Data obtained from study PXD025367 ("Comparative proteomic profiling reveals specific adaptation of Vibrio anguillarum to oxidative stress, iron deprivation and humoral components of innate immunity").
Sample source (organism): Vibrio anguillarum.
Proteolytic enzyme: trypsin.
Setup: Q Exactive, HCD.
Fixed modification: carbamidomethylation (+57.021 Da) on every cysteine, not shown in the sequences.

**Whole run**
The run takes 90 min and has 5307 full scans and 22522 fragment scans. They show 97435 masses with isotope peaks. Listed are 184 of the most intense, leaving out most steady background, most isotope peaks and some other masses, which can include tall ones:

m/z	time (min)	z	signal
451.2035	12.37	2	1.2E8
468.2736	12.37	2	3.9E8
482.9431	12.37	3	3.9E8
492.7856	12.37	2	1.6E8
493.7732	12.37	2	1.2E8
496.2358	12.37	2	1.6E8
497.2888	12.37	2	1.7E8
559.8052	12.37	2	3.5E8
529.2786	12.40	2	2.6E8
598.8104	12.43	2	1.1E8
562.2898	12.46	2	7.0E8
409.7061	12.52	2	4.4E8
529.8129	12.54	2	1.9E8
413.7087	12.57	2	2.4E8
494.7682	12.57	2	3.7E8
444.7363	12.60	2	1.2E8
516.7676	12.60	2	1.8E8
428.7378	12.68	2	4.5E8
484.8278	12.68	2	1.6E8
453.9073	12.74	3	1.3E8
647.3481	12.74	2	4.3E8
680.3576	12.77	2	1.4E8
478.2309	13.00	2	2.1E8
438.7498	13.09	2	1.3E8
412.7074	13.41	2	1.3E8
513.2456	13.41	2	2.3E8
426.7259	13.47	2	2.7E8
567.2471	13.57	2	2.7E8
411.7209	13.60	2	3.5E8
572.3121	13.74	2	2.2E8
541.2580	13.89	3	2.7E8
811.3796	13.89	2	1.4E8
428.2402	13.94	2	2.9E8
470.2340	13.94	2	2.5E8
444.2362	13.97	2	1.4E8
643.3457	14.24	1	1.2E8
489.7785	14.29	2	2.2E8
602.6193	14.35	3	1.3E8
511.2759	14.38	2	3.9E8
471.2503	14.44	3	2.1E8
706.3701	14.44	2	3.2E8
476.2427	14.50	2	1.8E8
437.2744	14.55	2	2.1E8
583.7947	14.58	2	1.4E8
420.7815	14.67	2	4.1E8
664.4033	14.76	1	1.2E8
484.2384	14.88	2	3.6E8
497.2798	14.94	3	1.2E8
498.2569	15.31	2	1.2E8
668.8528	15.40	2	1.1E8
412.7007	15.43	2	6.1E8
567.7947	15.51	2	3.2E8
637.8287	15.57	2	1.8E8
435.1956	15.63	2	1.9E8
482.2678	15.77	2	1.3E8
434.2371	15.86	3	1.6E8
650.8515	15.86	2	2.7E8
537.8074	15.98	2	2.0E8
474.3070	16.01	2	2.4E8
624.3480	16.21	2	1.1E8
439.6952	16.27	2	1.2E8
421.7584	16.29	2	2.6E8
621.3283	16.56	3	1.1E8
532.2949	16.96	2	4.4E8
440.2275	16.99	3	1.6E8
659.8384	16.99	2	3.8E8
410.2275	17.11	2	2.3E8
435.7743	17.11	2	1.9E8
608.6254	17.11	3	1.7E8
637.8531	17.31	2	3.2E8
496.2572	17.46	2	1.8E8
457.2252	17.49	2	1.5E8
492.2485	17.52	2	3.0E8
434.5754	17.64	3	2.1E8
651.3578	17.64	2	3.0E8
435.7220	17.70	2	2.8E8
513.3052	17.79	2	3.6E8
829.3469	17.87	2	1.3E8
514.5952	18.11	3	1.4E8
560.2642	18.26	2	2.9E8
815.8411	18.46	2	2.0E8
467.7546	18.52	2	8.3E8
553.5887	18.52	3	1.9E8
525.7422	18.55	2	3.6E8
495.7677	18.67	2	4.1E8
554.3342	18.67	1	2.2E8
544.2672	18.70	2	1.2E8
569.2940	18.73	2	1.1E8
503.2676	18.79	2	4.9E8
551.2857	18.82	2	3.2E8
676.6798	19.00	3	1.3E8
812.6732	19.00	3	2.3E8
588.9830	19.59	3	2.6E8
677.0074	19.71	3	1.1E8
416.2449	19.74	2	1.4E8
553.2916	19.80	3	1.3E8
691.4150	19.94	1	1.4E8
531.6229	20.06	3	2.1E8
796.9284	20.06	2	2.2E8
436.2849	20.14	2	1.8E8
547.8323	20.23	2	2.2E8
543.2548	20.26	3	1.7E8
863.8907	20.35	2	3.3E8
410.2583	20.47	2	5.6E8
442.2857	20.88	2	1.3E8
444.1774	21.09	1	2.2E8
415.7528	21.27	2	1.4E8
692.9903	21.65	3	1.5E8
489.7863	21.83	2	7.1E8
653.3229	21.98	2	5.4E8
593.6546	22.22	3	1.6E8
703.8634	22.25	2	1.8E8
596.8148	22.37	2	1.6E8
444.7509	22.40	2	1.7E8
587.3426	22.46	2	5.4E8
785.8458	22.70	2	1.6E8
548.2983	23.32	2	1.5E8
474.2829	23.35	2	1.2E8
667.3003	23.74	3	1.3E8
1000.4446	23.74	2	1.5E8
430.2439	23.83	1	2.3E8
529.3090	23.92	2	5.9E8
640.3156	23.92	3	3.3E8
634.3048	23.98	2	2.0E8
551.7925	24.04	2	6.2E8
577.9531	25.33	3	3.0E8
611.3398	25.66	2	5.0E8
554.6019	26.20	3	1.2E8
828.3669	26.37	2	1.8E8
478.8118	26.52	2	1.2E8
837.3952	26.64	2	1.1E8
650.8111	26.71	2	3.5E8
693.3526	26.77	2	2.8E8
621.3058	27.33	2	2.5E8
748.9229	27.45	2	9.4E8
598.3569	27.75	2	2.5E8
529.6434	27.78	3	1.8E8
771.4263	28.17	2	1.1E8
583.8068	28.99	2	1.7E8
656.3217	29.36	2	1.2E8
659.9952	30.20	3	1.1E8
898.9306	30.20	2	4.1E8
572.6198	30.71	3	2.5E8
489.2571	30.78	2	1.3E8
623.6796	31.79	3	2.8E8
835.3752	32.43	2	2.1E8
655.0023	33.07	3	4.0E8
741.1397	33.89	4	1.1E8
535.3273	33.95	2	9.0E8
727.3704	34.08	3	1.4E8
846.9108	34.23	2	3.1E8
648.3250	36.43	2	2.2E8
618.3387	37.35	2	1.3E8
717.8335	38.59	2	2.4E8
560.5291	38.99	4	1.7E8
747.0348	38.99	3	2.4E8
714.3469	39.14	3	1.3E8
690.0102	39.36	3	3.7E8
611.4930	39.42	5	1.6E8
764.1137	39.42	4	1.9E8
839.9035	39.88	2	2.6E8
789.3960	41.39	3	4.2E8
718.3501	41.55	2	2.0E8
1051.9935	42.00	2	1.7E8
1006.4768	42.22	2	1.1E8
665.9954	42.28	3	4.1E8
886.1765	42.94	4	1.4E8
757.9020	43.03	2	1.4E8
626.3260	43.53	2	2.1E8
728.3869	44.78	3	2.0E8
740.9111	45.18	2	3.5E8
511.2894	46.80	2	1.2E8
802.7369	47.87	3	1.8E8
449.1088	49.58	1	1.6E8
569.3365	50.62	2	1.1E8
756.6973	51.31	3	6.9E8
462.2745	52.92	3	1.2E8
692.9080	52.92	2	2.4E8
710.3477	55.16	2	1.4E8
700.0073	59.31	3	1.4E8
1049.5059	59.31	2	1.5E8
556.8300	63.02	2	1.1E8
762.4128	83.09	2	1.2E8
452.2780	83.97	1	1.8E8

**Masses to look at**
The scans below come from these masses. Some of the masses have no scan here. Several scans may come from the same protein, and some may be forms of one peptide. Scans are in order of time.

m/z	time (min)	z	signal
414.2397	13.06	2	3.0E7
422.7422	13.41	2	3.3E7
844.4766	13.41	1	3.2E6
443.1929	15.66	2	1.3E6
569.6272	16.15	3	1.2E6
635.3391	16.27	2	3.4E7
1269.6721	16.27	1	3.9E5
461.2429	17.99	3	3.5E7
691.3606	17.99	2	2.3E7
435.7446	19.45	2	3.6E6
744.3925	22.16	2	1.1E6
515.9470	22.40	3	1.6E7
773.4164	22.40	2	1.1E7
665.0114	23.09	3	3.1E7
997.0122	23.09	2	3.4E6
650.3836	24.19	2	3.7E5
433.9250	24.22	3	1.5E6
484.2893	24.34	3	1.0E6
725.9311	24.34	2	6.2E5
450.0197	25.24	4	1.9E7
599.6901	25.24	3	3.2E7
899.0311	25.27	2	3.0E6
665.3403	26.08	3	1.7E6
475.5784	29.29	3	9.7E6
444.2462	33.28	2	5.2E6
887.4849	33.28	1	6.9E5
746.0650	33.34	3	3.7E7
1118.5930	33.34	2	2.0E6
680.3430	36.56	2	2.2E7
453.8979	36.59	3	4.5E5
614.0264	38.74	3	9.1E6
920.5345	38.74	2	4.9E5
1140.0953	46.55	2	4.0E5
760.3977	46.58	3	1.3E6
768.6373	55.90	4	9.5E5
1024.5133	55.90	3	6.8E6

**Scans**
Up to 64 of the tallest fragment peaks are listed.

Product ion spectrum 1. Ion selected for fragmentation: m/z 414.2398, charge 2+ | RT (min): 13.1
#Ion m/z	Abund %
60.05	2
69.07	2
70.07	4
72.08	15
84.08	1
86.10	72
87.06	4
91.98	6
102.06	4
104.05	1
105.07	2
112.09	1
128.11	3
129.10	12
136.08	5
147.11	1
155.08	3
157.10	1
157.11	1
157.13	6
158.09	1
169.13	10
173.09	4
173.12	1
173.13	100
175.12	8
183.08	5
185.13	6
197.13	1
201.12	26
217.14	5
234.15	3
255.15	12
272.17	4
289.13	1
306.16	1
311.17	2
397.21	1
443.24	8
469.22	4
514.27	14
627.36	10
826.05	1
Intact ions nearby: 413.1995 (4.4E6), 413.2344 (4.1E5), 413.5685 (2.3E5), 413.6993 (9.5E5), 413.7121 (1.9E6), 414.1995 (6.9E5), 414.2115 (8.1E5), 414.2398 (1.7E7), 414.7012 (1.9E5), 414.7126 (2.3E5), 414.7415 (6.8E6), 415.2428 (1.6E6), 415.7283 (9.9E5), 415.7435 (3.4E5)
Possible peptides:
  SIIAGNPR (fair)
Fragment assignments:
y1	175.12
y2	272.17
y4	443.24
y5	514.27
y6	627.36
b2	201.12
y1-H2O	157.11
y1-NH3	158.09
y2-NH3	255.15
a1	60.05
a2	173.13
int. IA-CO	157.13
int. IA	185.13
imm. P	70.07
imm. L/I	86.10
imm. N	87.06
imm. R-NH3	112.09

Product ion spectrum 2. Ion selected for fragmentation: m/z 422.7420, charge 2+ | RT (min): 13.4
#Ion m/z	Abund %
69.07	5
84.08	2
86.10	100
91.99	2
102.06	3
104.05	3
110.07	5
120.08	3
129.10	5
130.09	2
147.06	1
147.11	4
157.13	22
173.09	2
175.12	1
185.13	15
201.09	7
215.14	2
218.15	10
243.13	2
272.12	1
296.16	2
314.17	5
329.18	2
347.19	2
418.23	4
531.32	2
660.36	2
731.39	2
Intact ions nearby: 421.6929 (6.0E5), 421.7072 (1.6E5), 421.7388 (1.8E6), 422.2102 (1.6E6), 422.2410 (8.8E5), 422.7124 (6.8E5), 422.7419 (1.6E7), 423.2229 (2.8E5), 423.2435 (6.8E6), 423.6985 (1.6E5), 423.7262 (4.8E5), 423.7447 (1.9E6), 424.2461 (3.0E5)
Possible peptides:
  IAELAEAK (firm)
Fragment assignments:
y1	147.11
y2	218.15
y3	347.19
y4	418.23
y5	531.32
y6	660.36
y7	731.39
b2	185.13
b3	314.17
y1-H2O	129.10
y1-NH3	130.09
y3-H2O	329.18
b3-H2O	296.16
a2	157.13
int. AE-CO	173.09
int. AE	201.09
int. EL-CO	215.14
int. EL	243.13
int. AEA	272.12
imm. K-NH3	84.08
imm. L/I	86.10
imm. E	102.06

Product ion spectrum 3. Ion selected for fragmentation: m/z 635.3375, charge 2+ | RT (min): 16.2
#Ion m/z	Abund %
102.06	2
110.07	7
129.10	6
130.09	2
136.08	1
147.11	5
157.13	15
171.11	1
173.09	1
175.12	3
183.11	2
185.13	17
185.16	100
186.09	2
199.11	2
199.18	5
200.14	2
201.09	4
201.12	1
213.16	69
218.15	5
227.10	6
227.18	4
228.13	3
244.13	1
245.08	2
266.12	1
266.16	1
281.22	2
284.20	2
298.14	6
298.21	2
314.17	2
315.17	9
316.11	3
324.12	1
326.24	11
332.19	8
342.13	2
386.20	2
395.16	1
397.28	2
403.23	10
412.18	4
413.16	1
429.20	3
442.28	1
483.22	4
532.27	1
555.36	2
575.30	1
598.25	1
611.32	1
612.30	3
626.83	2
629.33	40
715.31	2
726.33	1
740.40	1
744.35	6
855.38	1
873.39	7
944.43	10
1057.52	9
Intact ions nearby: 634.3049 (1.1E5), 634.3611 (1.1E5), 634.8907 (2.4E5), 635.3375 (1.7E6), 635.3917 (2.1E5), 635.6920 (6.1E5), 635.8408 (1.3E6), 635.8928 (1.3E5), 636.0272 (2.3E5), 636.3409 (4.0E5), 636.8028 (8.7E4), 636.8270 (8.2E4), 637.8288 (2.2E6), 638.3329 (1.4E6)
Possible peptides:
  VILAEDPEANAK (firm)
Fragment assignments:
y1	147.11
y2	218.15
y3	332.19
y4	403.23
y5	532.27
y6	629.33
y6^2	315.17
y7	744.35
y8	873.39
y9	944.43
y10	1057.52
b2	213.16
b3	326.24
b4	397.28
y1-H2O	129.10
y1-NH3	130.09
y2-H2O	200.14
y2-NH3	201.12
y4-NH3	386.20
y6-H2O	611.32
y6-NH3	612.30
y7-H2O	726.33
y8-H2O	855.38
a2	185.16
precursor-NH3^2	626.83
int. LA-CO	157.13
int. AE-CO	173.09
int. LA	185.13
int. AN	186.09
int. PE-CO	199.11
int. IL-CO	199.18
int. AE	201.09
int. PE	227.10
int. IL	227.18
int. ED	245.08
int. PEA	298.14
int. ILA	298.21
int. LAE	314.17
int. AED	316.11
int. EDP-H2O	324.12
int. EDP	342.13
int. PEAN	412.18
int. AEDP	413.16
int. LAED	429.20
int. PEANA	483.22
imm. E	102.06

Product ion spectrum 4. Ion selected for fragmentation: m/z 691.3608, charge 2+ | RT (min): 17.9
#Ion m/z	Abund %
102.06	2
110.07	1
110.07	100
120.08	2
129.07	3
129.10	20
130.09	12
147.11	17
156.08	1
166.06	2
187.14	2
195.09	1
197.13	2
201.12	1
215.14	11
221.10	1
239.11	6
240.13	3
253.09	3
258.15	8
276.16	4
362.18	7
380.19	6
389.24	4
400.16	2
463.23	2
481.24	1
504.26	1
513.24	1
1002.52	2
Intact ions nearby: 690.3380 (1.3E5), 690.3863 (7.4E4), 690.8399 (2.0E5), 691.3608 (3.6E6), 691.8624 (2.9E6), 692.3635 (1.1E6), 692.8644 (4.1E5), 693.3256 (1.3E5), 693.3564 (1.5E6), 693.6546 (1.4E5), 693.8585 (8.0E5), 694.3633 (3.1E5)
Possible peptides:
  EIHTIFHDLEK (firm)
Fragment assignments:
y1	147.11
y2	276.16
y3	389.24
y4	504.26
y8	1002.52
b3	380.19
b4	481.24
y1-H2O	129.10
y1-NH3	130.09
y2-H2O	258.15
b3-H2O	362.18
b4-H2O	463.23
a1	102.06
a2	215.14
int. HT-H2O	221.10
int. HT	239.11
int. HD	253.09
int. FHD	400.16
int. IFHD	513.24
imm. H	110.07
imm. F	120.08

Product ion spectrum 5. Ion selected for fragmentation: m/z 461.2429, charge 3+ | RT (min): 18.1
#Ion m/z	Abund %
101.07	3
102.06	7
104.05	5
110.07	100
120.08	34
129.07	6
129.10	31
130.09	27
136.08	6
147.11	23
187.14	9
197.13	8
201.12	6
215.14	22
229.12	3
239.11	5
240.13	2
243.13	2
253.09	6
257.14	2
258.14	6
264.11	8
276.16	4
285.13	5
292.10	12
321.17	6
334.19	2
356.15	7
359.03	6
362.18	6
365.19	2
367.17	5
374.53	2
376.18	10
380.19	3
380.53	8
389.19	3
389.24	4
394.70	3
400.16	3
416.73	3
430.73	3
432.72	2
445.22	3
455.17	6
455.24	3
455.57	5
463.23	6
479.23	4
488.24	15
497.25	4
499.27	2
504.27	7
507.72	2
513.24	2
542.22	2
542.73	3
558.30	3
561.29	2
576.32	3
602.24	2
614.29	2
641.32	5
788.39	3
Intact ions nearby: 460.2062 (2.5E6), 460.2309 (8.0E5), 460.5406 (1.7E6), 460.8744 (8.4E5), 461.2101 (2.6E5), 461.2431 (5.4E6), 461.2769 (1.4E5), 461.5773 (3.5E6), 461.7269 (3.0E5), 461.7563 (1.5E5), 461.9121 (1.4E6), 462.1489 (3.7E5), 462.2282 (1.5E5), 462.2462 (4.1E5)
Same neutral mass as scan 4, in a different charge state and at about the same time. Recurring here: scan 4's b3, y1, y2, y3 and y4.
Possible peptides:
  EIHTIFHDLEK (firm)
Fragment assignments:
y1	147.11
y2	276.16
y3	389.24
y4	504.27
y5	641.32
y5^2	321.17
y6	788.39
y6^2	394.70
y9^3	380.53
b2	243.13
b3	380.19
b8^2	497.25
y1-H2O	129.10
y1-NH3	130.09
y2-H2O	258.14
y9-H2O^2	561.29
b3-H2O	362.18
b4-H2O	463.23
b5-H2O	576.32
b7-H2O^2	430.73
b8-H2O^2	488.24
a1	102.06
a2	215.14
precursor-H2O^3	455.24
int. DL-CO	201.12
int. DL	229.12
int. HT	239.11
int. HD	253.09
int. FH-CO	257.14
int. FH	285.13
int. FHD	400.16
int. HTIF	499.27
imm. H	110.07
imm. F	120.08

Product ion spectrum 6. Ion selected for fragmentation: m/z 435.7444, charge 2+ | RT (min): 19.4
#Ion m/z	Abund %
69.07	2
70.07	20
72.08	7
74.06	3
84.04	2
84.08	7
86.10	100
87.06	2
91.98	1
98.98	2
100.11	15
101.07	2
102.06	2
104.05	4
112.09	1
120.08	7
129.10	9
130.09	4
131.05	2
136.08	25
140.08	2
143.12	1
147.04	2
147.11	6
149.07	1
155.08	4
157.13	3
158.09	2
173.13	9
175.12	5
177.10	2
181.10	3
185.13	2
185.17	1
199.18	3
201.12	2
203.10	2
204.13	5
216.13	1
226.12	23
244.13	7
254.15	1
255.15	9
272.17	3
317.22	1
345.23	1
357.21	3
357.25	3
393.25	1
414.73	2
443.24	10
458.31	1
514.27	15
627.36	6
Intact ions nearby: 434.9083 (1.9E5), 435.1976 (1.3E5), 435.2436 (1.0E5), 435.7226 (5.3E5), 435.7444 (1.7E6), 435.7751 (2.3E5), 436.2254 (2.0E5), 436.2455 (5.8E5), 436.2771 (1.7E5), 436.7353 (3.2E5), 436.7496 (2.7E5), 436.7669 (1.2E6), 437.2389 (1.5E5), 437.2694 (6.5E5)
Possible peptides:
  [+43.0058]-SIIAGNPR (good)
Fragment assignments:
y1	175.12
y2	272.17
y4	443.24
y5	514.27
y6	627.36
b1	131.05
b2	244.13
b3	357.21
y1-NH3	158.09
y2-NH3	255.15
b2-H2O	226.12
a2	216.13
int. IA-CO	157.13
int. IA	185.13
imm. P	70.07
imm. L/I	86.10
imm. N	87.06
imm. R-NH3	112.09

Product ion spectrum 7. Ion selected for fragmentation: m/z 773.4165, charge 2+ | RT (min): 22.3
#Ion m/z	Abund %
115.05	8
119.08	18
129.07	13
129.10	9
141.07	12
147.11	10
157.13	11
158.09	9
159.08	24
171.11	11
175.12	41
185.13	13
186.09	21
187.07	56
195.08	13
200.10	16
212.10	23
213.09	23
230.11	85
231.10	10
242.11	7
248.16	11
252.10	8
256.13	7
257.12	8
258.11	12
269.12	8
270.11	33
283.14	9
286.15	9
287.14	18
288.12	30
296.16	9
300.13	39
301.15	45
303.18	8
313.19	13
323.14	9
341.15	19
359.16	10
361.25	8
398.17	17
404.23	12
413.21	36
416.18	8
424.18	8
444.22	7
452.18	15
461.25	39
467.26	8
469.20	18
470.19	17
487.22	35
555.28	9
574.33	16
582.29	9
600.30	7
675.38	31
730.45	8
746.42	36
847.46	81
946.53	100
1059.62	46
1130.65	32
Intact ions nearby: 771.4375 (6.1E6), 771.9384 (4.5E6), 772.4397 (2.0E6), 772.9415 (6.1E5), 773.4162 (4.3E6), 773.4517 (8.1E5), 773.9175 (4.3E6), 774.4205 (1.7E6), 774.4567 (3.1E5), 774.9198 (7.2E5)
Possible peptides:
  GETQAIVTATLGTQR (firm)
Fragment assignments:
y1	175.12
y2	303.18
y3	404.23
y4	461.25
y5	574.33
y6	675.38
y7	746.42
y8	847.46
y9	946.53
y10	1059.62
y11	1130.65
b2	187.07
b3	288.12
b4	416.18
b5	487.22
b6	600.30
y1-NH3	158.09
y2-NH3	286.15
y4-NH3	444.22
b3-H2O	270.11
b4-H2O	398.17
b5-H2O	469.20
b5-NH3	470.19
b6-H2O	582.29
a2	159.08
int. AI-CO	157.13
int. LG	171.11
int. AI	185.13
int. QA	200.10
int. TQ-H2O	212.10
int. ET-H2O	213.09
int. TQ	230.11
int. ET	231.10
int. GTQ-H2O	269.12
int. TQA-H2O	283.14
int. GTQ	287.14
int. TQA	301.15
int. QAI	313.19
int. ETQ-H2O	341.15
int. ETQ	359.16

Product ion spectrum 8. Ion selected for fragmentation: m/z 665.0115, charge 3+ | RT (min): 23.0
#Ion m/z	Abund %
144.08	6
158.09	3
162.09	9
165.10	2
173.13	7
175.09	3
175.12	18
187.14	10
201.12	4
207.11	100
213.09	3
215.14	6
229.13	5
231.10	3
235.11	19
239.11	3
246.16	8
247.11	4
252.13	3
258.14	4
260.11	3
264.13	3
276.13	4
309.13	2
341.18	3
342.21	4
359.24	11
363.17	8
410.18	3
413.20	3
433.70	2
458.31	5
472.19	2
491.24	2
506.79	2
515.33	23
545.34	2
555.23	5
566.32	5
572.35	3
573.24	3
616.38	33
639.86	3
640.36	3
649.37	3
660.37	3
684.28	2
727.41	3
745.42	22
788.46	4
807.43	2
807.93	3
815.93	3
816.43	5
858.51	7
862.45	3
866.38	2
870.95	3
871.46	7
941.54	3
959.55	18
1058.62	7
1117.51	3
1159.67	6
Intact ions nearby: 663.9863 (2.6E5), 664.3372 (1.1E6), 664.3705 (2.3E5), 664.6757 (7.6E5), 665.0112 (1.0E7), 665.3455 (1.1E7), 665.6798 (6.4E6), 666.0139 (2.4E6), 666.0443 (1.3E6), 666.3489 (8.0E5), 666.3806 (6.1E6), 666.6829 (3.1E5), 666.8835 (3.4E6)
Possible peptides:
  SFQYGNHTVTLETGVIAR (firm)
Fragment assignments:
y1	175.12
y2	246.16
y3	359.24
y4	458.31
y5	515.33
y6	616.38
y7	745.42
y8	858.51
y9	959.55
y10	1058.62
y11	1159.67
y15^2	815.93
b2	235.11
b3	363.17
y1-NH3	158.09
y2-NH3	229.13
y3-NH3	342.21
y7-H2O	727.41
y9-H2O	941.54
y12-H2O^2	639.86
y16-H2O^2	870.95
y16-NH3^2	871.46
b10-H2O	1117.51
a2	207.11
int. TV-CO	173.13
int. TL-CO	187.14
int. TV	201.12
int. ET-H2O	213.09
int. TL	215.14
int. ET	231.10
int. HT	239.11
int. TGV	258.14
int. FQ	276.13
int. GNH	309.13
int. GNHT	410.18
int. YGNH	472.19
y12-H2O^2 M+1	640.36
y15^2 M+1	816.43

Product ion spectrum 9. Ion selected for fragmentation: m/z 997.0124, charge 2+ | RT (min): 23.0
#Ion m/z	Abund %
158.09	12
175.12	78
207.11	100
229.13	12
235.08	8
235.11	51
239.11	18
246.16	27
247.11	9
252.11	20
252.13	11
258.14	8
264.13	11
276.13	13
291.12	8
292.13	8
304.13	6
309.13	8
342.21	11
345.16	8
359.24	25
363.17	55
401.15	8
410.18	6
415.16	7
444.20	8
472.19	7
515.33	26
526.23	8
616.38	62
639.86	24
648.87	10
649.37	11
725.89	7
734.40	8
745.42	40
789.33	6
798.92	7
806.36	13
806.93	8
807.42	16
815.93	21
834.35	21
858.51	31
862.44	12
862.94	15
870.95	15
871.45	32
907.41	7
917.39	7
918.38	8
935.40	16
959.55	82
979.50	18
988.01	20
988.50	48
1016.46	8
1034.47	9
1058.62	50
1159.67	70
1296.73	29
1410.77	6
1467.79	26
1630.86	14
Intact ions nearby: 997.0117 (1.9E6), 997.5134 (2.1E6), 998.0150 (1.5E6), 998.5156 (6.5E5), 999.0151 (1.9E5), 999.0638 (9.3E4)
The same neutral mass as scan 8, in a different charge state and at about the same time. Shared peaks include scan 8's y5, y6, y7, y8, y9, y10, y11 and y15^2.
Possible peptides:
  SFQYGNHTVTLETGVIAR (firm)
Fragment assignments:
y1	175.12
y2	246.16
y3	359.24
y5	515.33
y6	616.38
y7	745.42
y8	858.51
y9	959.55
y10	1058.62
y11	1159.67
y12	1296.73
y12^2	648.87
y13	1410.77
y14	1467.79
y14^2	734.40
y15	1630.86
y15^2	815.93
b2	235.11
b3	363.17
b4	526.23
b7	834.35
b8	935.40
b9	1034.47
y1-NH3	158.09
y2-NH3	229.13
y3-NH3	342.21
y12-H2O^2	639.86
y14-NH3^2	725.89
y15-H2O^2	806.93
y15-NH3^2	807.42
y16-H2O^2	870.95
y16-NH3^2	871.45
b3-H2O	345.16
b8-H2O	917.39
b8-NH3	918.38
b9-H2O	1016.46
a2	207.11
a7	806.36
a8	907.41
precursor-H2O^2	988.01
precursor-NH3^2	988.50
int. HT	239.11
int. NH	252.11
int. TGV	258.14
int. QY-CO	264.13
int. FQ	276.13
int. QY	292.13
int. GNH	309.13
int. GNHT	410.18
int. YGNH	472.19
y12^2 M+1	649.37

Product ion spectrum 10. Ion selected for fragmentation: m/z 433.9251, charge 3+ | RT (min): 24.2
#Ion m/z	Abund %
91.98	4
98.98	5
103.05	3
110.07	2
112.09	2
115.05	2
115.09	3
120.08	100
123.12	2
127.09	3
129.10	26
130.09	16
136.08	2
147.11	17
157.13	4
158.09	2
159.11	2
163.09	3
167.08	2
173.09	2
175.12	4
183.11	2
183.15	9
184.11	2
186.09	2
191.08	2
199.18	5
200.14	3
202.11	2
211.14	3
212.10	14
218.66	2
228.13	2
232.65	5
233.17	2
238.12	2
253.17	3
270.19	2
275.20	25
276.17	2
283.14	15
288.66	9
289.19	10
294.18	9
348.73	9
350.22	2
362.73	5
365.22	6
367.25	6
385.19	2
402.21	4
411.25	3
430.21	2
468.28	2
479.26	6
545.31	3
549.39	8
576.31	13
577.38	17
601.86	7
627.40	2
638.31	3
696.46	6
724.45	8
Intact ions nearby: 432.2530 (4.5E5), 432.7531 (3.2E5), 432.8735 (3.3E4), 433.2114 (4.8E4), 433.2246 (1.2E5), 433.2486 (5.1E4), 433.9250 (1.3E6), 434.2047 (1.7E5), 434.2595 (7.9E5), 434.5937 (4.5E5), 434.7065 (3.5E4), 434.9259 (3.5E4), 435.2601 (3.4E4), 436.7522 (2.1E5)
Possible peptides:
  PIRPLFPNAFK (firm)
Fragment assignments:
y1	147.11
y2	294.18
y3	365.22
y3^2	183.11
y4	479.26
y5	576.31
y5^2	288.66
y9^2	545.31
y10^2	601.86
b2	211.14
b3	367.25
b4^2	232.65
b5	577.38
b5^2	289.19
b6	724.45
b6^2	362.73
b7^2	411.25
b8^2	468.28
y1-H2O	129.10
y1-NH3	130.09
y2-H2O	276.17
b3-NH3	350.22
b3-H2O^2	175.12
a2	183.15
a5	549.39
a6	696.46
int. NA-CO	158.09
int. PN-CO	184.11
int. NA	186.09
int. PN	212.10
int. IR	270.19
int. PNA	283.14
int. FPNA	430.21
imm. R-NH3	112.09
imm. F	120.08

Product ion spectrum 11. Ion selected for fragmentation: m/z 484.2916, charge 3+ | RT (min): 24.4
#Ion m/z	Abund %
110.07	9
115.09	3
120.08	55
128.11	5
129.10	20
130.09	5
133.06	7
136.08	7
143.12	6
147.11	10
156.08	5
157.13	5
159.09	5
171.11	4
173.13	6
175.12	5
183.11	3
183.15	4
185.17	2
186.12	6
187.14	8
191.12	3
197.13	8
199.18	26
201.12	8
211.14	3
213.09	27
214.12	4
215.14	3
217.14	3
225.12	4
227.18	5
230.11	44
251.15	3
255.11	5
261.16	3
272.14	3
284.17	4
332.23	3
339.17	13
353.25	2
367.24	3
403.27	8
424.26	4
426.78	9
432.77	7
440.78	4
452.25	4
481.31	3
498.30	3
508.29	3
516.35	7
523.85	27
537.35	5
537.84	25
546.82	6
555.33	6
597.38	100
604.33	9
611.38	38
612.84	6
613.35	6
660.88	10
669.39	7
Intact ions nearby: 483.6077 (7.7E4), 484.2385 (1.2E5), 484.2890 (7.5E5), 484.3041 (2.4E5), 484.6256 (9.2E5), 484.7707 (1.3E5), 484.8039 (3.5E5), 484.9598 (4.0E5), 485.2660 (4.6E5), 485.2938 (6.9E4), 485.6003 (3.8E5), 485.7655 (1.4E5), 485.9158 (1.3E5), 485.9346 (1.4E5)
Possible peptides:
  LIDRPIRPLFPN (firm)
Fragment assignments:
y1	133.06
y2	230.11
y9^2	555.33
y10^2	612.84
y11^2	669.39
b2	227.18
b4	498.30
b7^2	432.77
b8^2	481.31
b9^2	537.84
b10^2	611.38
y2-NH3	213.09
y9-NH3^2	546.82
y10-NH3^2	604.33
y11-NH3^2	660.88
b7-NH3^2	424.26
a2	199.18
int. PI-CO	183.15
int. PI	211.14
int. DR	272.14
int. RPI	367.24
imm. F	120.08
y10^2 M+1	613.35

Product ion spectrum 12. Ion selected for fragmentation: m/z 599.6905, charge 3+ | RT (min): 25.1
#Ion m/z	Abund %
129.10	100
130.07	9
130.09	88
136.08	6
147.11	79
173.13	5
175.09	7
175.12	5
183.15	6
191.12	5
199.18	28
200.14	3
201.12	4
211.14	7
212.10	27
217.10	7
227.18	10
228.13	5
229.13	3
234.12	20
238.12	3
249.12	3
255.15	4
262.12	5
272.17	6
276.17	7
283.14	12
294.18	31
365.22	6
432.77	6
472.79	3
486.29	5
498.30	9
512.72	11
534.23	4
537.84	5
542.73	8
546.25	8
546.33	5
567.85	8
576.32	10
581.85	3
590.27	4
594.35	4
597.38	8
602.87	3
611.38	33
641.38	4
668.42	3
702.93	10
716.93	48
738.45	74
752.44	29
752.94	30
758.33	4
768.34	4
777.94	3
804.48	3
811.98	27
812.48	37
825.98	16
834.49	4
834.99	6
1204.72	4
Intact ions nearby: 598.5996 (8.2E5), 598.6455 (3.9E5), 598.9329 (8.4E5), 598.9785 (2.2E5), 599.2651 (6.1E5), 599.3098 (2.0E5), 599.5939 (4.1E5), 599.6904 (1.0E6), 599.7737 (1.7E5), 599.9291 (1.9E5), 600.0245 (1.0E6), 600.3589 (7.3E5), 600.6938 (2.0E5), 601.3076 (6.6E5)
Against scan 11, the neutral mass is about 346.20 Da heavier. The peaks in common include that scan's b2, b4, b7^2, b9^2 and b10^2. Shifted by that mass: scan 11's y2 to 576.32 (y5 here).
Possible peptides:
  LIDRPIRPLFPNAFK (firm)
Fragment assignments:
y1	147.11
y2	294.18
y3	365.22
y5	576.32
b2	227.18
b4	498.30
b7^2	432.77
b9^2	537.84
b10^2	611.38
b12^2	716.93
b13^2	752.44
b14^2	825.98
y1-H2O	129.10
y1-NH3	130.09
y2-H2O	276.17
b8-NH3^2	472.79
b10-NH3	1204.72
b10-NH3^2	602.87
a2	199.18
int. PI-CO	183.15
int. PI	211.14
int. PN	212.10
int. PNA	283.14
b13^2 M+1	752.94

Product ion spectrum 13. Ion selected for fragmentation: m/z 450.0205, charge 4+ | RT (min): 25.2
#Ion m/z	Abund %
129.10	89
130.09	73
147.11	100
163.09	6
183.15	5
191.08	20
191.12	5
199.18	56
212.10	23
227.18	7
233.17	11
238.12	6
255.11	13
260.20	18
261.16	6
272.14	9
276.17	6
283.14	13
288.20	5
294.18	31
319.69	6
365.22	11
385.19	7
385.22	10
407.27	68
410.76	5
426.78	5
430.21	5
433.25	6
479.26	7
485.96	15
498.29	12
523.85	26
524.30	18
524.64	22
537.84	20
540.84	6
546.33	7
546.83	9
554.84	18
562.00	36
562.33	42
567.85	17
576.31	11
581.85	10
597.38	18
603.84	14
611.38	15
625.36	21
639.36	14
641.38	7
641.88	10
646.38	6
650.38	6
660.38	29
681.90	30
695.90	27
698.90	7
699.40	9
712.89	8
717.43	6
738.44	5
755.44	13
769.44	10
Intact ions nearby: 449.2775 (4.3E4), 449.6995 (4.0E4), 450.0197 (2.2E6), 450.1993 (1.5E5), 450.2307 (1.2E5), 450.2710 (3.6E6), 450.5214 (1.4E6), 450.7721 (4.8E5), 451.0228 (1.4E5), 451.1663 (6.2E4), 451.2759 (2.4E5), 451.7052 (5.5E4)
The same neutral mass as scan 12, at another charge and at about the same time. Recurring here: scan 12's b2, b9^2, b10^2, y1, y2, y3 and y5.
Possible peptides:
  LIDRPIRPLFPNAFK (firm)
Fragment assignments:
y1	147.11
y2	294.18
y3	365.22
y4	479.26
y5	576.31
y11^2	650.38
y12^3	485.96
y13^3	524.30
y14^3	562.00
b2	227.18
b9^2	537.84
b10^2	611.38
y1-H2O	129.10
y1-NH3	130.09
y2-H2O	276.17
a2	199.18
int. PNA	283.14
int. IDR	385.22
int. FPNA	430.21
y13^3 M+1	524.64
y14^3 M+1	562.33

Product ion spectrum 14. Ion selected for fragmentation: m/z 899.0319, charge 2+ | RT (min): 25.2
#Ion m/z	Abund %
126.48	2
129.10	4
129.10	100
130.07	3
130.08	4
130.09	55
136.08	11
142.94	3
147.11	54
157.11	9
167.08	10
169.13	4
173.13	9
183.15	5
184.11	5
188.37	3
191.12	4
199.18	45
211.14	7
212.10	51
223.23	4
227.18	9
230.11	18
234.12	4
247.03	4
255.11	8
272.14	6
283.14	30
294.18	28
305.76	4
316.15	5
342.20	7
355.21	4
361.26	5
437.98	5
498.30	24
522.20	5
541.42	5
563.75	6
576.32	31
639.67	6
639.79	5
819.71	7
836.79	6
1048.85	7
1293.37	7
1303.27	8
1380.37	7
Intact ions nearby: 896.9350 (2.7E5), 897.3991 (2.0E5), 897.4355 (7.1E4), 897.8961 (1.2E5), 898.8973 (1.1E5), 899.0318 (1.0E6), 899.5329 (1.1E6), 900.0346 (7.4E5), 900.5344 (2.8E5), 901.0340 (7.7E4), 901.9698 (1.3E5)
Same neutral mass as scan 12, at another charge and at about the same time. The peaks in common include scan 12's b2, b4, y1, y2 and y5.
Possible peptides:
  LIDRPIRPLFPNAFK (good)
Fragment assignments:
y1	147.11
y2	294.18
y5	576.32
b2	227.18
b3	342.20
b4	498.30
y1-H2O	129.10
y1-NH3	130.09
a2	199.18
int. PNA	283.14

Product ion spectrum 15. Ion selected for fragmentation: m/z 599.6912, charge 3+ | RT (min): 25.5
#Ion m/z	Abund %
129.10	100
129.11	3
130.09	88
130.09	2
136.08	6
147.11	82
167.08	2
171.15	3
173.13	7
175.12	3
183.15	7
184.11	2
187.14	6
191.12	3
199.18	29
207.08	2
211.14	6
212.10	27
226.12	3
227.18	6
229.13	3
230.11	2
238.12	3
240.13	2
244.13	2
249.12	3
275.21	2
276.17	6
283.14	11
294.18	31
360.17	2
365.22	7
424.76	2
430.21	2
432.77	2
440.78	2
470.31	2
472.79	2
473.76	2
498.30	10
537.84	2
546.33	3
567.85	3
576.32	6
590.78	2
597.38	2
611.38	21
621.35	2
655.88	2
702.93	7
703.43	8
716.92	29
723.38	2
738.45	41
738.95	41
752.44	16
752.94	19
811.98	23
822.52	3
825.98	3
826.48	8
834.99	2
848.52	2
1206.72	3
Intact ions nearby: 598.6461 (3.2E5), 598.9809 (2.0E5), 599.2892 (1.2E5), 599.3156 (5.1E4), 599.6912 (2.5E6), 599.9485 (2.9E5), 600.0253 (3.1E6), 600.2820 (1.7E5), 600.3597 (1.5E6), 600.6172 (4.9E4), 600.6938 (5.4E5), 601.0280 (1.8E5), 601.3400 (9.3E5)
The same neutral mass as scan 13, in a different charge state and at about the same time. The peaks in common include that scan's b2, b9^2, b10^2, y1, y2, y3 and y5.
Possible peptides:
  LIDRPIRPLFPNAFK (firm)
Fragment assignments:
y1	147.11
y2	294.18
y3	365.22
y4^2	240.13
y5	576.32
y6	723.38
b2	227.18
b4	498.30
b7^2	432.77
b9^2	537.84
b10^2	611.38
b12^2	716.92
b13^2	752.44
b14^2	825.98
y1-H2O	129.10
y1-NH3	130.09
y2-H2O	276.17
b8-NH3^2	472.79
a2	199.18
a4	470.31
int. PI-CO	183.15
int. PN-CO	184.11
int. PI	211.14
int. PN	212.10
int. PNA	283.14
int. FPNA	430.21
b13^2 M+1	752.94

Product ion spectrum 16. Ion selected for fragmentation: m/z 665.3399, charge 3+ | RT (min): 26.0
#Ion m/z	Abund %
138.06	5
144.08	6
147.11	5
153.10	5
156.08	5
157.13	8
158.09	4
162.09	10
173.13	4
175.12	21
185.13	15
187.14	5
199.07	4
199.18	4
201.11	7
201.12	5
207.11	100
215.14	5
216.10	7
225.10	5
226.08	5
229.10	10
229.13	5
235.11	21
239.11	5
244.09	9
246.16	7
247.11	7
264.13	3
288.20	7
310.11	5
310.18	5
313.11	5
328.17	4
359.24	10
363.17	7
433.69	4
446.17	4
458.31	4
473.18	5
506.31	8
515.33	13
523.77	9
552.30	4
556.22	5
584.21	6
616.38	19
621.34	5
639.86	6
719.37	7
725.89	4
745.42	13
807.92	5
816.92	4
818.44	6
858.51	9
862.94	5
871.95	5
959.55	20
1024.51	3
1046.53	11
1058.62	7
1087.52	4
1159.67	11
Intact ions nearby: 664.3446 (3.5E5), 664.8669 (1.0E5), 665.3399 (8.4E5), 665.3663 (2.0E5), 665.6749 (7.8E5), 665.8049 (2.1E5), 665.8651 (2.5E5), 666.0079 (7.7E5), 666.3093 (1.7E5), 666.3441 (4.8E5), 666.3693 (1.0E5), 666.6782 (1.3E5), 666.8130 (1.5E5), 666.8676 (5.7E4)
Against scan 8, this peptide measures about 0.99 Da heavier. Recurring here: that scan's y4, y5, y6, y7, y8, y9, y10 and y11.
Possible peptides:
  SFQYGN[+0.9840]HTVTLETGVIAR (good)
Fragment assignments:
y1	175.12
y2	246.16
y3	359.24
y4	458.31
y5	515.33
y6	616.38
y7	745.42
y8	858.51
y9	959.55
y10	1058.62
y11	1159.67
b2	235.11
b3	363.17
y1-NH3	158.09
y2-NH3	229.13
y12-H2O^2	639.86
y14-H2O^2	725.89
y16-NH3^2	871.95
a2	207.11
int. IA-CO	157.13
int. TV-CO	173.13
int. IA	185.13
int. TL-CO	187.14
int. TV	201.12
int. TL	215.14
int. HT	239.11
int. GN[+0.9840]H	310.11
int. YGN[+0.9840]H	473.18

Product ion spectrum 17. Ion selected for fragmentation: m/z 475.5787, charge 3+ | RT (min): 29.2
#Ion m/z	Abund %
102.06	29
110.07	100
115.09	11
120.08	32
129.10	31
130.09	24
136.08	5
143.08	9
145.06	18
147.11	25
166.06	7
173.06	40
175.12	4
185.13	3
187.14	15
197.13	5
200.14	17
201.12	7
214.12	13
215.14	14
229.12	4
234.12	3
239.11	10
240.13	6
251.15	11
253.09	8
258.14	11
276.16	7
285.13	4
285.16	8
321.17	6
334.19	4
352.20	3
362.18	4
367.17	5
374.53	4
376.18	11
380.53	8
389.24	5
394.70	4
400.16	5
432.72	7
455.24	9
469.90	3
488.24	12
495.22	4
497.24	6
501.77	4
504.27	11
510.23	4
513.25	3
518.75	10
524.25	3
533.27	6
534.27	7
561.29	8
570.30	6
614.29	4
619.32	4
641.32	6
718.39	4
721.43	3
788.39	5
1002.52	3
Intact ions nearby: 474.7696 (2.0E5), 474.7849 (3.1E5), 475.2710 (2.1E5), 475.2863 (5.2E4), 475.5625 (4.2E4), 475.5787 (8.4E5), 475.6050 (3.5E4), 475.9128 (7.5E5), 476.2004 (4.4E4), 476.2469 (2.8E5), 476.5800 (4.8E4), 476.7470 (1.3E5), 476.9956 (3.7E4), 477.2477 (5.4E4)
Relative to scan 4, this peptide measures about 43.01 Da heavier. Shared peaks include that scan's y1, y2, y3, y4 and y8. Moved by the same mass: that scan's b4 to 524.25.
Possible peptides:
  [+43.0058]-EIHTIFHDLEK (good)
Fragment assignments:
y1	147.11
y2	276.16
y3	389.24
y4	504.27
y5	641.32
y5^2	321.17
y6	788.39
y6^2	394.70
y8	1002.52
y8^2	501.77
y9^2	570.30
y9^3	380.53
b1	173.06
b4	524.25
b8^2	518.75
y1-H2O	129.10
y1-NH3	130.09
y9-H2O^2	561.29
b5-H2O	619.32
a1	145.06
a2	258.14
precursor-NH3^3	469.90
int. TI-CO	187.14
int. TI-H2O	197.13
int. DL-CO	201.12
int. TI	215.14
int. DL	229.12
int. HT	239.11
int. IH	251.15
int. HD	253.09
int. FH	285.13
int. IHT-H2O	334.19
int. IHT	352.20
int. FHD	400.16
int. HDLE	495.22
int. IFHD	513.25
imm. E	102.06
imm. H	110.07
imm. F	120.08

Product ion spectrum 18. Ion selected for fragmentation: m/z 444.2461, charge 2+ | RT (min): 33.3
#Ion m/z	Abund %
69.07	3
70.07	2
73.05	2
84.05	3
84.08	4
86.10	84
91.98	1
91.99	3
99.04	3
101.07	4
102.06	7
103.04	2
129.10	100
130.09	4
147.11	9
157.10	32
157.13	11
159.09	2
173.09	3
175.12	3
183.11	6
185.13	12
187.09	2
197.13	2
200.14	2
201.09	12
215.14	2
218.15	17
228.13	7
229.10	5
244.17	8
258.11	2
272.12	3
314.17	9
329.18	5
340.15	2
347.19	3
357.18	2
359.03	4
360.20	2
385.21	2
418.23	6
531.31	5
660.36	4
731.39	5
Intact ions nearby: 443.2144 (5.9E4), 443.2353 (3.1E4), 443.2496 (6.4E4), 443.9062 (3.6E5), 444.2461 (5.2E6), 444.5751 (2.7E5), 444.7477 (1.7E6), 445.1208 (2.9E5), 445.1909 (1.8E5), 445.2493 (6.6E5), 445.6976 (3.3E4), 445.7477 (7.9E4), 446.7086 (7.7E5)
Compared with scan 2, this peptide measures about 43.01 Da heavier. The peaks in common include scan 2's y1, y2, y3, y4, y5, y6 and y7. Moved by the same mass: scan 2's b2 to 228.13, b3 to 357.18.
Possible peptides:
  [+43.0058]-IAELAEAK (good)
Fragment assignments:
y1	147.11
y2	218.15
y3	347.19
y4	418.23
y5	531.31
y6	660.36
y7	731.39
b1	157.10
b2	228.13
b3	357.18
y1-NH3	130.09
a1	129.10
a2	200.14
a3	329.18
int. LA-CO	157.13
int. AE-CO	173.09
int. LA	185.13
int. AE	201.09
int. AEA	272.12
int. AEL	314.17
int. AELA	385.21
imm. E-H2O	84.05
imm. K-NH3	84.08
imm. L/I	86.10
imm. E	102.06

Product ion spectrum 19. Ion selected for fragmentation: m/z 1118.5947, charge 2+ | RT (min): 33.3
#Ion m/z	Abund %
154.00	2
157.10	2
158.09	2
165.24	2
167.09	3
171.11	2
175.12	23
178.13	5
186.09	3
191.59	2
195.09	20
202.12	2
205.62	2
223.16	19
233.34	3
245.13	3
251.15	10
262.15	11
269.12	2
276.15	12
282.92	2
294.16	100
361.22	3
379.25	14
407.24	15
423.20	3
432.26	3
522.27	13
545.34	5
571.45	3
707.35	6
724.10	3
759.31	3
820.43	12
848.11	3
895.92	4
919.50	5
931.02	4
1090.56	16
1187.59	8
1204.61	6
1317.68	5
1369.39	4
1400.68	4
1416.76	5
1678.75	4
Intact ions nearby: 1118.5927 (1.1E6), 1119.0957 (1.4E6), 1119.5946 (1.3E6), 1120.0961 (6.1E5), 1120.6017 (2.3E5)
Possible peptides:
  VGHIDGQLVLNPSMTELAVSR (firm)
Fragment assignments:
y1	175.12
y2	262.15
y3	361.22
y4	432.26
y5	545.34
y10	1090.56
y11	1204.61
y12	1317.68
y13	1416.76
b2	157.10
b3	294.16
b4	407.24
b5	522.27
b7	707.35
b8	820.43
b9	919.50
y1-NH3	158.09
y2-NH3	245.13
b3-H2O	276.15
a4	379.25
int. GH-CO	167.09
int. AV	171.11
int. GQ	186.09
int. GH	195.09
int. HI-CO	223.16
int. HI	251.15
int. GHID	423.20

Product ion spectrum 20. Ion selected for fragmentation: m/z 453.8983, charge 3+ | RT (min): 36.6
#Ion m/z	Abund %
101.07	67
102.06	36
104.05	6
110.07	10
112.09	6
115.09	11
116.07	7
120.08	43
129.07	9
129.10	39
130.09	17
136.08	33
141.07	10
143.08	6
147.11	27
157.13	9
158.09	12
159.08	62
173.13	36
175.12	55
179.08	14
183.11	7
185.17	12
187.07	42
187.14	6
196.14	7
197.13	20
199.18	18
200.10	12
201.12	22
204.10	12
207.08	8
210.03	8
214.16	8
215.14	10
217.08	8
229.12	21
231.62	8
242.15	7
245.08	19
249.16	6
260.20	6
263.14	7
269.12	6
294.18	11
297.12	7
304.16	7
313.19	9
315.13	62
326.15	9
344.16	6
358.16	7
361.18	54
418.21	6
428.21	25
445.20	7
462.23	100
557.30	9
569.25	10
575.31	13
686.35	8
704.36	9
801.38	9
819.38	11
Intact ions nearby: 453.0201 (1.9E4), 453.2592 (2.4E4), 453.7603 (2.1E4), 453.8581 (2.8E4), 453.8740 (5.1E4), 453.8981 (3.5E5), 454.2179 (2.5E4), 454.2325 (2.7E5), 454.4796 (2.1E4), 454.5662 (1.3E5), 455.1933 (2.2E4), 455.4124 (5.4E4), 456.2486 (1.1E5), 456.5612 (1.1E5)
Possible peptides:
  DAQIIDELTGER (firm)
Fragment assignments:
y1	175.12
y2	304.16
y3	361.18
y4	462.23
y4^2	231.62
y5	575.31
y6	704.36
y7	819.38
b2	187.07
b3	315.13
b4	428.21
y1-NH3	158.09
y3-NH3	344.16
y4-NH3	445.20
y5-H2O	557.30
y6-H2O	686.35
y7-H2O	801.38
b3-H2O	297.12
a2	159.08
int. LT-CO	187.14
int. LT-H2O	197.13
int. AQ	200.10
int. ID-CO	201.12
int. QI-CO	214.16
int. LT	215.14
int. DE-CO	217.08
int. ID	229.12
int. QI	242.15
int. DE	245.08
int. AQI	313.19
int. IDE	358.16
imm. Q	101.07
imm. E	102.06
imm. R-NH3	112.09

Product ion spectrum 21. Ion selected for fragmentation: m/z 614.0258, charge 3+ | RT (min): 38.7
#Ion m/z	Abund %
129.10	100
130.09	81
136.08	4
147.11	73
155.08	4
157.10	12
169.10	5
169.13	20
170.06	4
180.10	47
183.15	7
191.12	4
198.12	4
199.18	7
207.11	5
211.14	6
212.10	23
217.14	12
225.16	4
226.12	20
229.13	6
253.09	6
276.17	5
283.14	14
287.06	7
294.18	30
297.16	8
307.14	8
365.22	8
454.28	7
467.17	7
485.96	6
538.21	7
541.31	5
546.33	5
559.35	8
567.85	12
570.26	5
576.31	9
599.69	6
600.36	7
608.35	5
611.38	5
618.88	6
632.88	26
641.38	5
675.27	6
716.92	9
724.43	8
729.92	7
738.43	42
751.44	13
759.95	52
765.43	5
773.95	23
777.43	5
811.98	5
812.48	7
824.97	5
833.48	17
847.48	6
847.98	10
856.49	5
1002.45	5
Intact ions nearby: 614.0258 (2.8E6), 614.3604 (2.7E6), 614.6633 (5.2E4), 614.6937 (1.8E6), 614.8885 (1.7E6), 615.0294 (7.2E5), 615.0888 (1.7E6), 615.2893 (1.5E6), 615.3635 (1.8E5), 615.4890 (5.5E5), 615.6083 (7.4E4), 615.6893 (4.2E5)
Relative to scan 13, this peptide measures about 43.00 Da heavier. The peaks in common include that scan's y1, y2, y3, y5 and y12^3. Shifted by that mass, divided by the ion's charge: scan 13's b9^2 to 559.35, b10^2 to 632.88.
Possible peptides:
  [+43.0058]-LIDRPIRPLFPNAFK (good)
Fragment assignments:
y1	147.11
y2	294.18
y3	365.22
y5	576.31
y12^3	485.96
b1	157.10
b4	541.31
b7^2	454.28
b9^2	559.35
b10^2	632.88
b12^2	738.43
b13^2	773.95
b14^2	847.48
y1-NH3	130.09
y2-H2O	276.17
y13-NH3^2	777.43
y14-H2O^2	833.48
b12-NH3^2	729.92
b13-NH3^2	765.43
a1	129.10
precursor-NH3^3	608.35
int. PI-CO	183.15
int. PI	211.14
int. PN	212.10
int. PNA	283.14
b14^2 M+1	847.98

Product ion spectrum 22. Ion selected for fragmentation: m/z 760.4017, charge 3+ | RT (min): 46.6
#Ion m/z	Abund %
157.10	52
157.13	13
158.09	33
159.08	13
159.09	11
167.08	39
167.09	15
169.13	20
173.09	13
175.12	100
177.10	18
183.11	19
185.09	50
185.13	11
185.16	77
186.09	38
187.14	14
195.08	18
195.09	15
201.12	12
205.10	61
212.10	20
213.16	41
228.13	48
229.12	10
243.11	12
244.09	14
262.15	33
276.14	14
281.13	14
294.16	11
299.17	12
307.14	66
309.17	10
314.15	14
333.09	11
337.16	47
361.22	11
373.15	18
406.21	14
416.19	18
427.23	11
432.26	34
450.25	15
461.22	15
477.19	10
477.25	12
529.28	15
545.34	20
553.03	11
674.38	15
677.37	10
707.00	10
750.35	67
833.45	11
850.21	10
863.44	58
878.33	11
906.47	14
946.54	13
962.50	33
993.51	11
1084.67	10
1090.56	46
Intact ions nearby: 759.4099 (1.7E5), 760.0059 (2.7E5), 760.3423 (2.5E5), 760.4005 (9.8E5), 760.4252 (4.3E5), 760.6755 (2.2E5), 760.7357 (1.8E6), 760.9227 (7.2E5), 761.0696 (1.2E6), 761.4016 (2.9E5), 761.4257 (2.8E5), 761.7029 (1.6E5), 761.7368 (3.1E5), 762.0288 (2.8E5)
Against scan 19, this peptide measures about 43.01 Da heavier. Shared peaks include scan 19's y1, y2, y3, y4, y5 and y10. Shifted by that mass: that scan's b3 to 337.16, b4 to 450.25, b7 to 750.35, b8 to 863.44, b9 to 962.50.
Possible peptides:
  [+43.0058]-VGHIDGQLVLNPSMTELAVSR (good)
Fragment assignments:
y1	175.12
y2	262.15
y3	361.22
y4	432.26
y5	545.34
y6	674.38
y8	906.47
y9	993.51
y10	1090.56
b3	337.16
b4	450.25
b7	750.35
b8	863.44
b9	962.50
y1-NH3	158.09
a3	309.17
int. GQL	299.17

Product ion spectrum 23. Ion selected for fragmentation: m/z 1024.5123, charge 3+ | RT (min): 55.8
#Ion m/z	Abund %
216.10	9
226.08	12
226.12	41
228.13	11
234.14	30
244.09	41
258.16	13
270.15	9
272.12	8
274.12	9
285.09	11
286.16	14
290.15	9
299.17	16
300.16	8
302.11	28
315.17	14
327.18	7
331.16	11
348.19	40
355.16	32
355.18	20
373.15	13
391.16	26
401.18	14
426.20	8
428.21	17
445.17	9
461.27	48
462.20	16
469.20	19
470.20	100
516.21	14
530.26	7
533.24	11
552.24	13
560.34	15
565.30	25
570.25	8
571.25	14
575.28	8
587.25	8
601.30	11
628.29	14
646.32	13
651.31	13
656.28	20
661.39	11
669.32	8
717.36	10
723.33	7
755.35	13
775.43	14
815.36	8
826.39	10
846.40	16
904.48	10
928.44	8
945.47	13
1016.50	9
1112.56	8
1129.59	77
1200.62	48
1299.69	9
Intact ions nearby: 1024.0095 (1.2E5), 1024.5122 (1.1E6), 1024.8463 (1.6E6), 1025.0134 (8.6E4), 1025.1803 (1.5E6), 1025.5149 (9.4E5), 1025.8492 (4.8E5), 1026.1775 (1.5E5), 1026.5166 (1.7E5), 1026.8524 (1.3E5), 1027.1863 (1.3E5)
Possible peptides:
  AINEFAAEVATPAWDWVAPQENTVLNSK (firm)
Fragment assignments:
y2	234.14
y3	348.19
y4	461.27
y5	560.34
y6	661.39
y7	775.43
y8	904.48
y10	1129.59
y10^2	565.30
y11	1200.62
y12	1299.69
b3	299.17
b4	428.21
b5	575.28
b6	646.32
b7	717.36
b8	846.40
b9	945.47
b10	1016.50
y3-NH3	331.16
y10-NH3	1112.56
b9-NH3	928.44
int. NT	216.10
int. NE-H2O	226.08
int. PQ	226.12
int. IN	228.13
int. NE	244.09
int. WV-CO	258.16
int. ATP	270.15
int. AAE	272.12
int. WD-CO	274.12
int. WV	286.16
int. FAA	290.15
int. AEV	300.16
int. WD	302.11
int. NTV	315.17
int. PQE	355.16
int. PAW	355.18
int. AWD	373.15
int. NEF	391.16
int. DWV	401.18
int. APQE	426.20
int. NEFA	462.20
int. PQEN	469.20
int. PAWD	470.20
int. PQENT	570.25
int. PAWDW	656.28
int. PQENTV	669.32
int. PAWDWV	755.35

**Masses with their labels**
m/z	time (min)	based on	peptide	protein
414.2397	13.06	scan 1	SIIAGNPR (uncertain)	pnp, if the peptide is right
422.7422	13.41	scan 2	IAELAEAK	pnp
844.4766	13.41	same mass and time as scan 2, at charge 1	IAELAEAK	pnp
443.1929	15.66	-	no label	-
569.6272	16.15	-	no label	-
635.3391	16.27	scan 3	VILAEDPEANAK	pnp
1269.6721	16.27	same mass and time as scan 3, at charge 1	VILAEDPEANAK	pnp
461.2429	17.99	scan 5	EIHTIFHDLEK	pnp
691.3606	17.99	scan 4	EIHTIFHDLEK	pnp
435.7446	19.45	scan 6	[+43.0058]-SIIAGNPR	pnp
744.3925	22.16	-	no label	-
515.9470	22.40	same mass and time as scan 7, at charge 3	GETQAIVTATLGTQR	pnp
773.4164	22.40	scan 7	GETQAIVTATLGTQR	pnp
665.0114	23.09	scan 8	SFQYGNHTVTLETGVIAR	pnp
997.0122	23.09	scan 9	SFQYGNHTVTLETGVIAR	pnp
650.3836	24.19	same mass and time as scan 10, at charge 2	PIRPLFPNAFK	pnp
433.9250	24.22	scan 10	PIRPLFPNAFK	pnp
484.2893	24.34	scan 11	LIDRPIRPLFPN	pnp
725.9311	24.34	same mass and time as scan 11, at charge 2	LIDRPIRPLFPN	pnp
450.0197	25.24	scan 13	LIDRPIRPLFPNAFK	pnp
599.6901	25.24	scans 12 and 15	LIDRPIRPLFPNAFK	pnp
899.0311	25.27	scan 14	LIDRPIRPLFPNAFK	pnp
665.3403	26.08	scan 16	SFQYGN[+0.9840]HTVTLETGVIAR	pnp
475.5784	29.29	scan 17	[+43.0058]-EIHTIFHDLEK	pnp
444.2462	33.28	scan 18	[+43.0058]-IAELAEAK	pnp
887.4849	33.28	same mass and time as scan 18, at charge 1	[+43.0058]-IAELAEAK	pnp
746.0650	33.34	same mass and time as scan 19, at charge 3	VGHIDGQLVLNPSMTELAVSR	pnp
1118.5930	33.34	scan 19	VGHIDGQLVLNPSMTELAVSR	pnp
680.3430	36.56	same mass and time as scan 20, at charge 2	DAQIIDELTGER	pnp
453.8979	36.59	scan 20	DAQIIDELTGER	pnp
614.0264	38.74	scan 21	[+43.0058]-LIDRPIRPLFPNAFK	pnp
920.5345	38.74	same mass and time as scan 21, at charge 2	[+43.0058]-LIDRPIRPLFPNAFK	pnp
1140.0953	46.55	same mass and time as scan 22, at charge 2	[+43.0058]-VGHIDGQLVLNPSMTELAVSR	pnp
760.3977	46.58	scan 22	[+43.0058]-VGHIDGQLVLNPSMTELAVSR	pnp
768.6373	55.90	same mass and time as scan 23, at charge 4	AINEFAAEVATPAWDWVAPQENTVLNSK	pnp
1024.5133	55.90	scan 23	AINEFAAEVATPAWDWVAPQENTVLNSK	pnp

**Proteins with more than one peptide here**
- Scans 2, 3, 4, 5, 6, 7, 8, 9, 10, 11, 12, 13, 14, 15, 16, 17, 18, 19, 20, 21, 22 and 23: 12 peptides of Polyribonucleotide nucleotidyltransferase (pnp, A0ABR9Z6Z0). These scans cover residues 9-26, 95-109, 155-175, 219-254, 281-303, 309-316 and 347-373 of its 708 residues. Scan 1 may belong here too.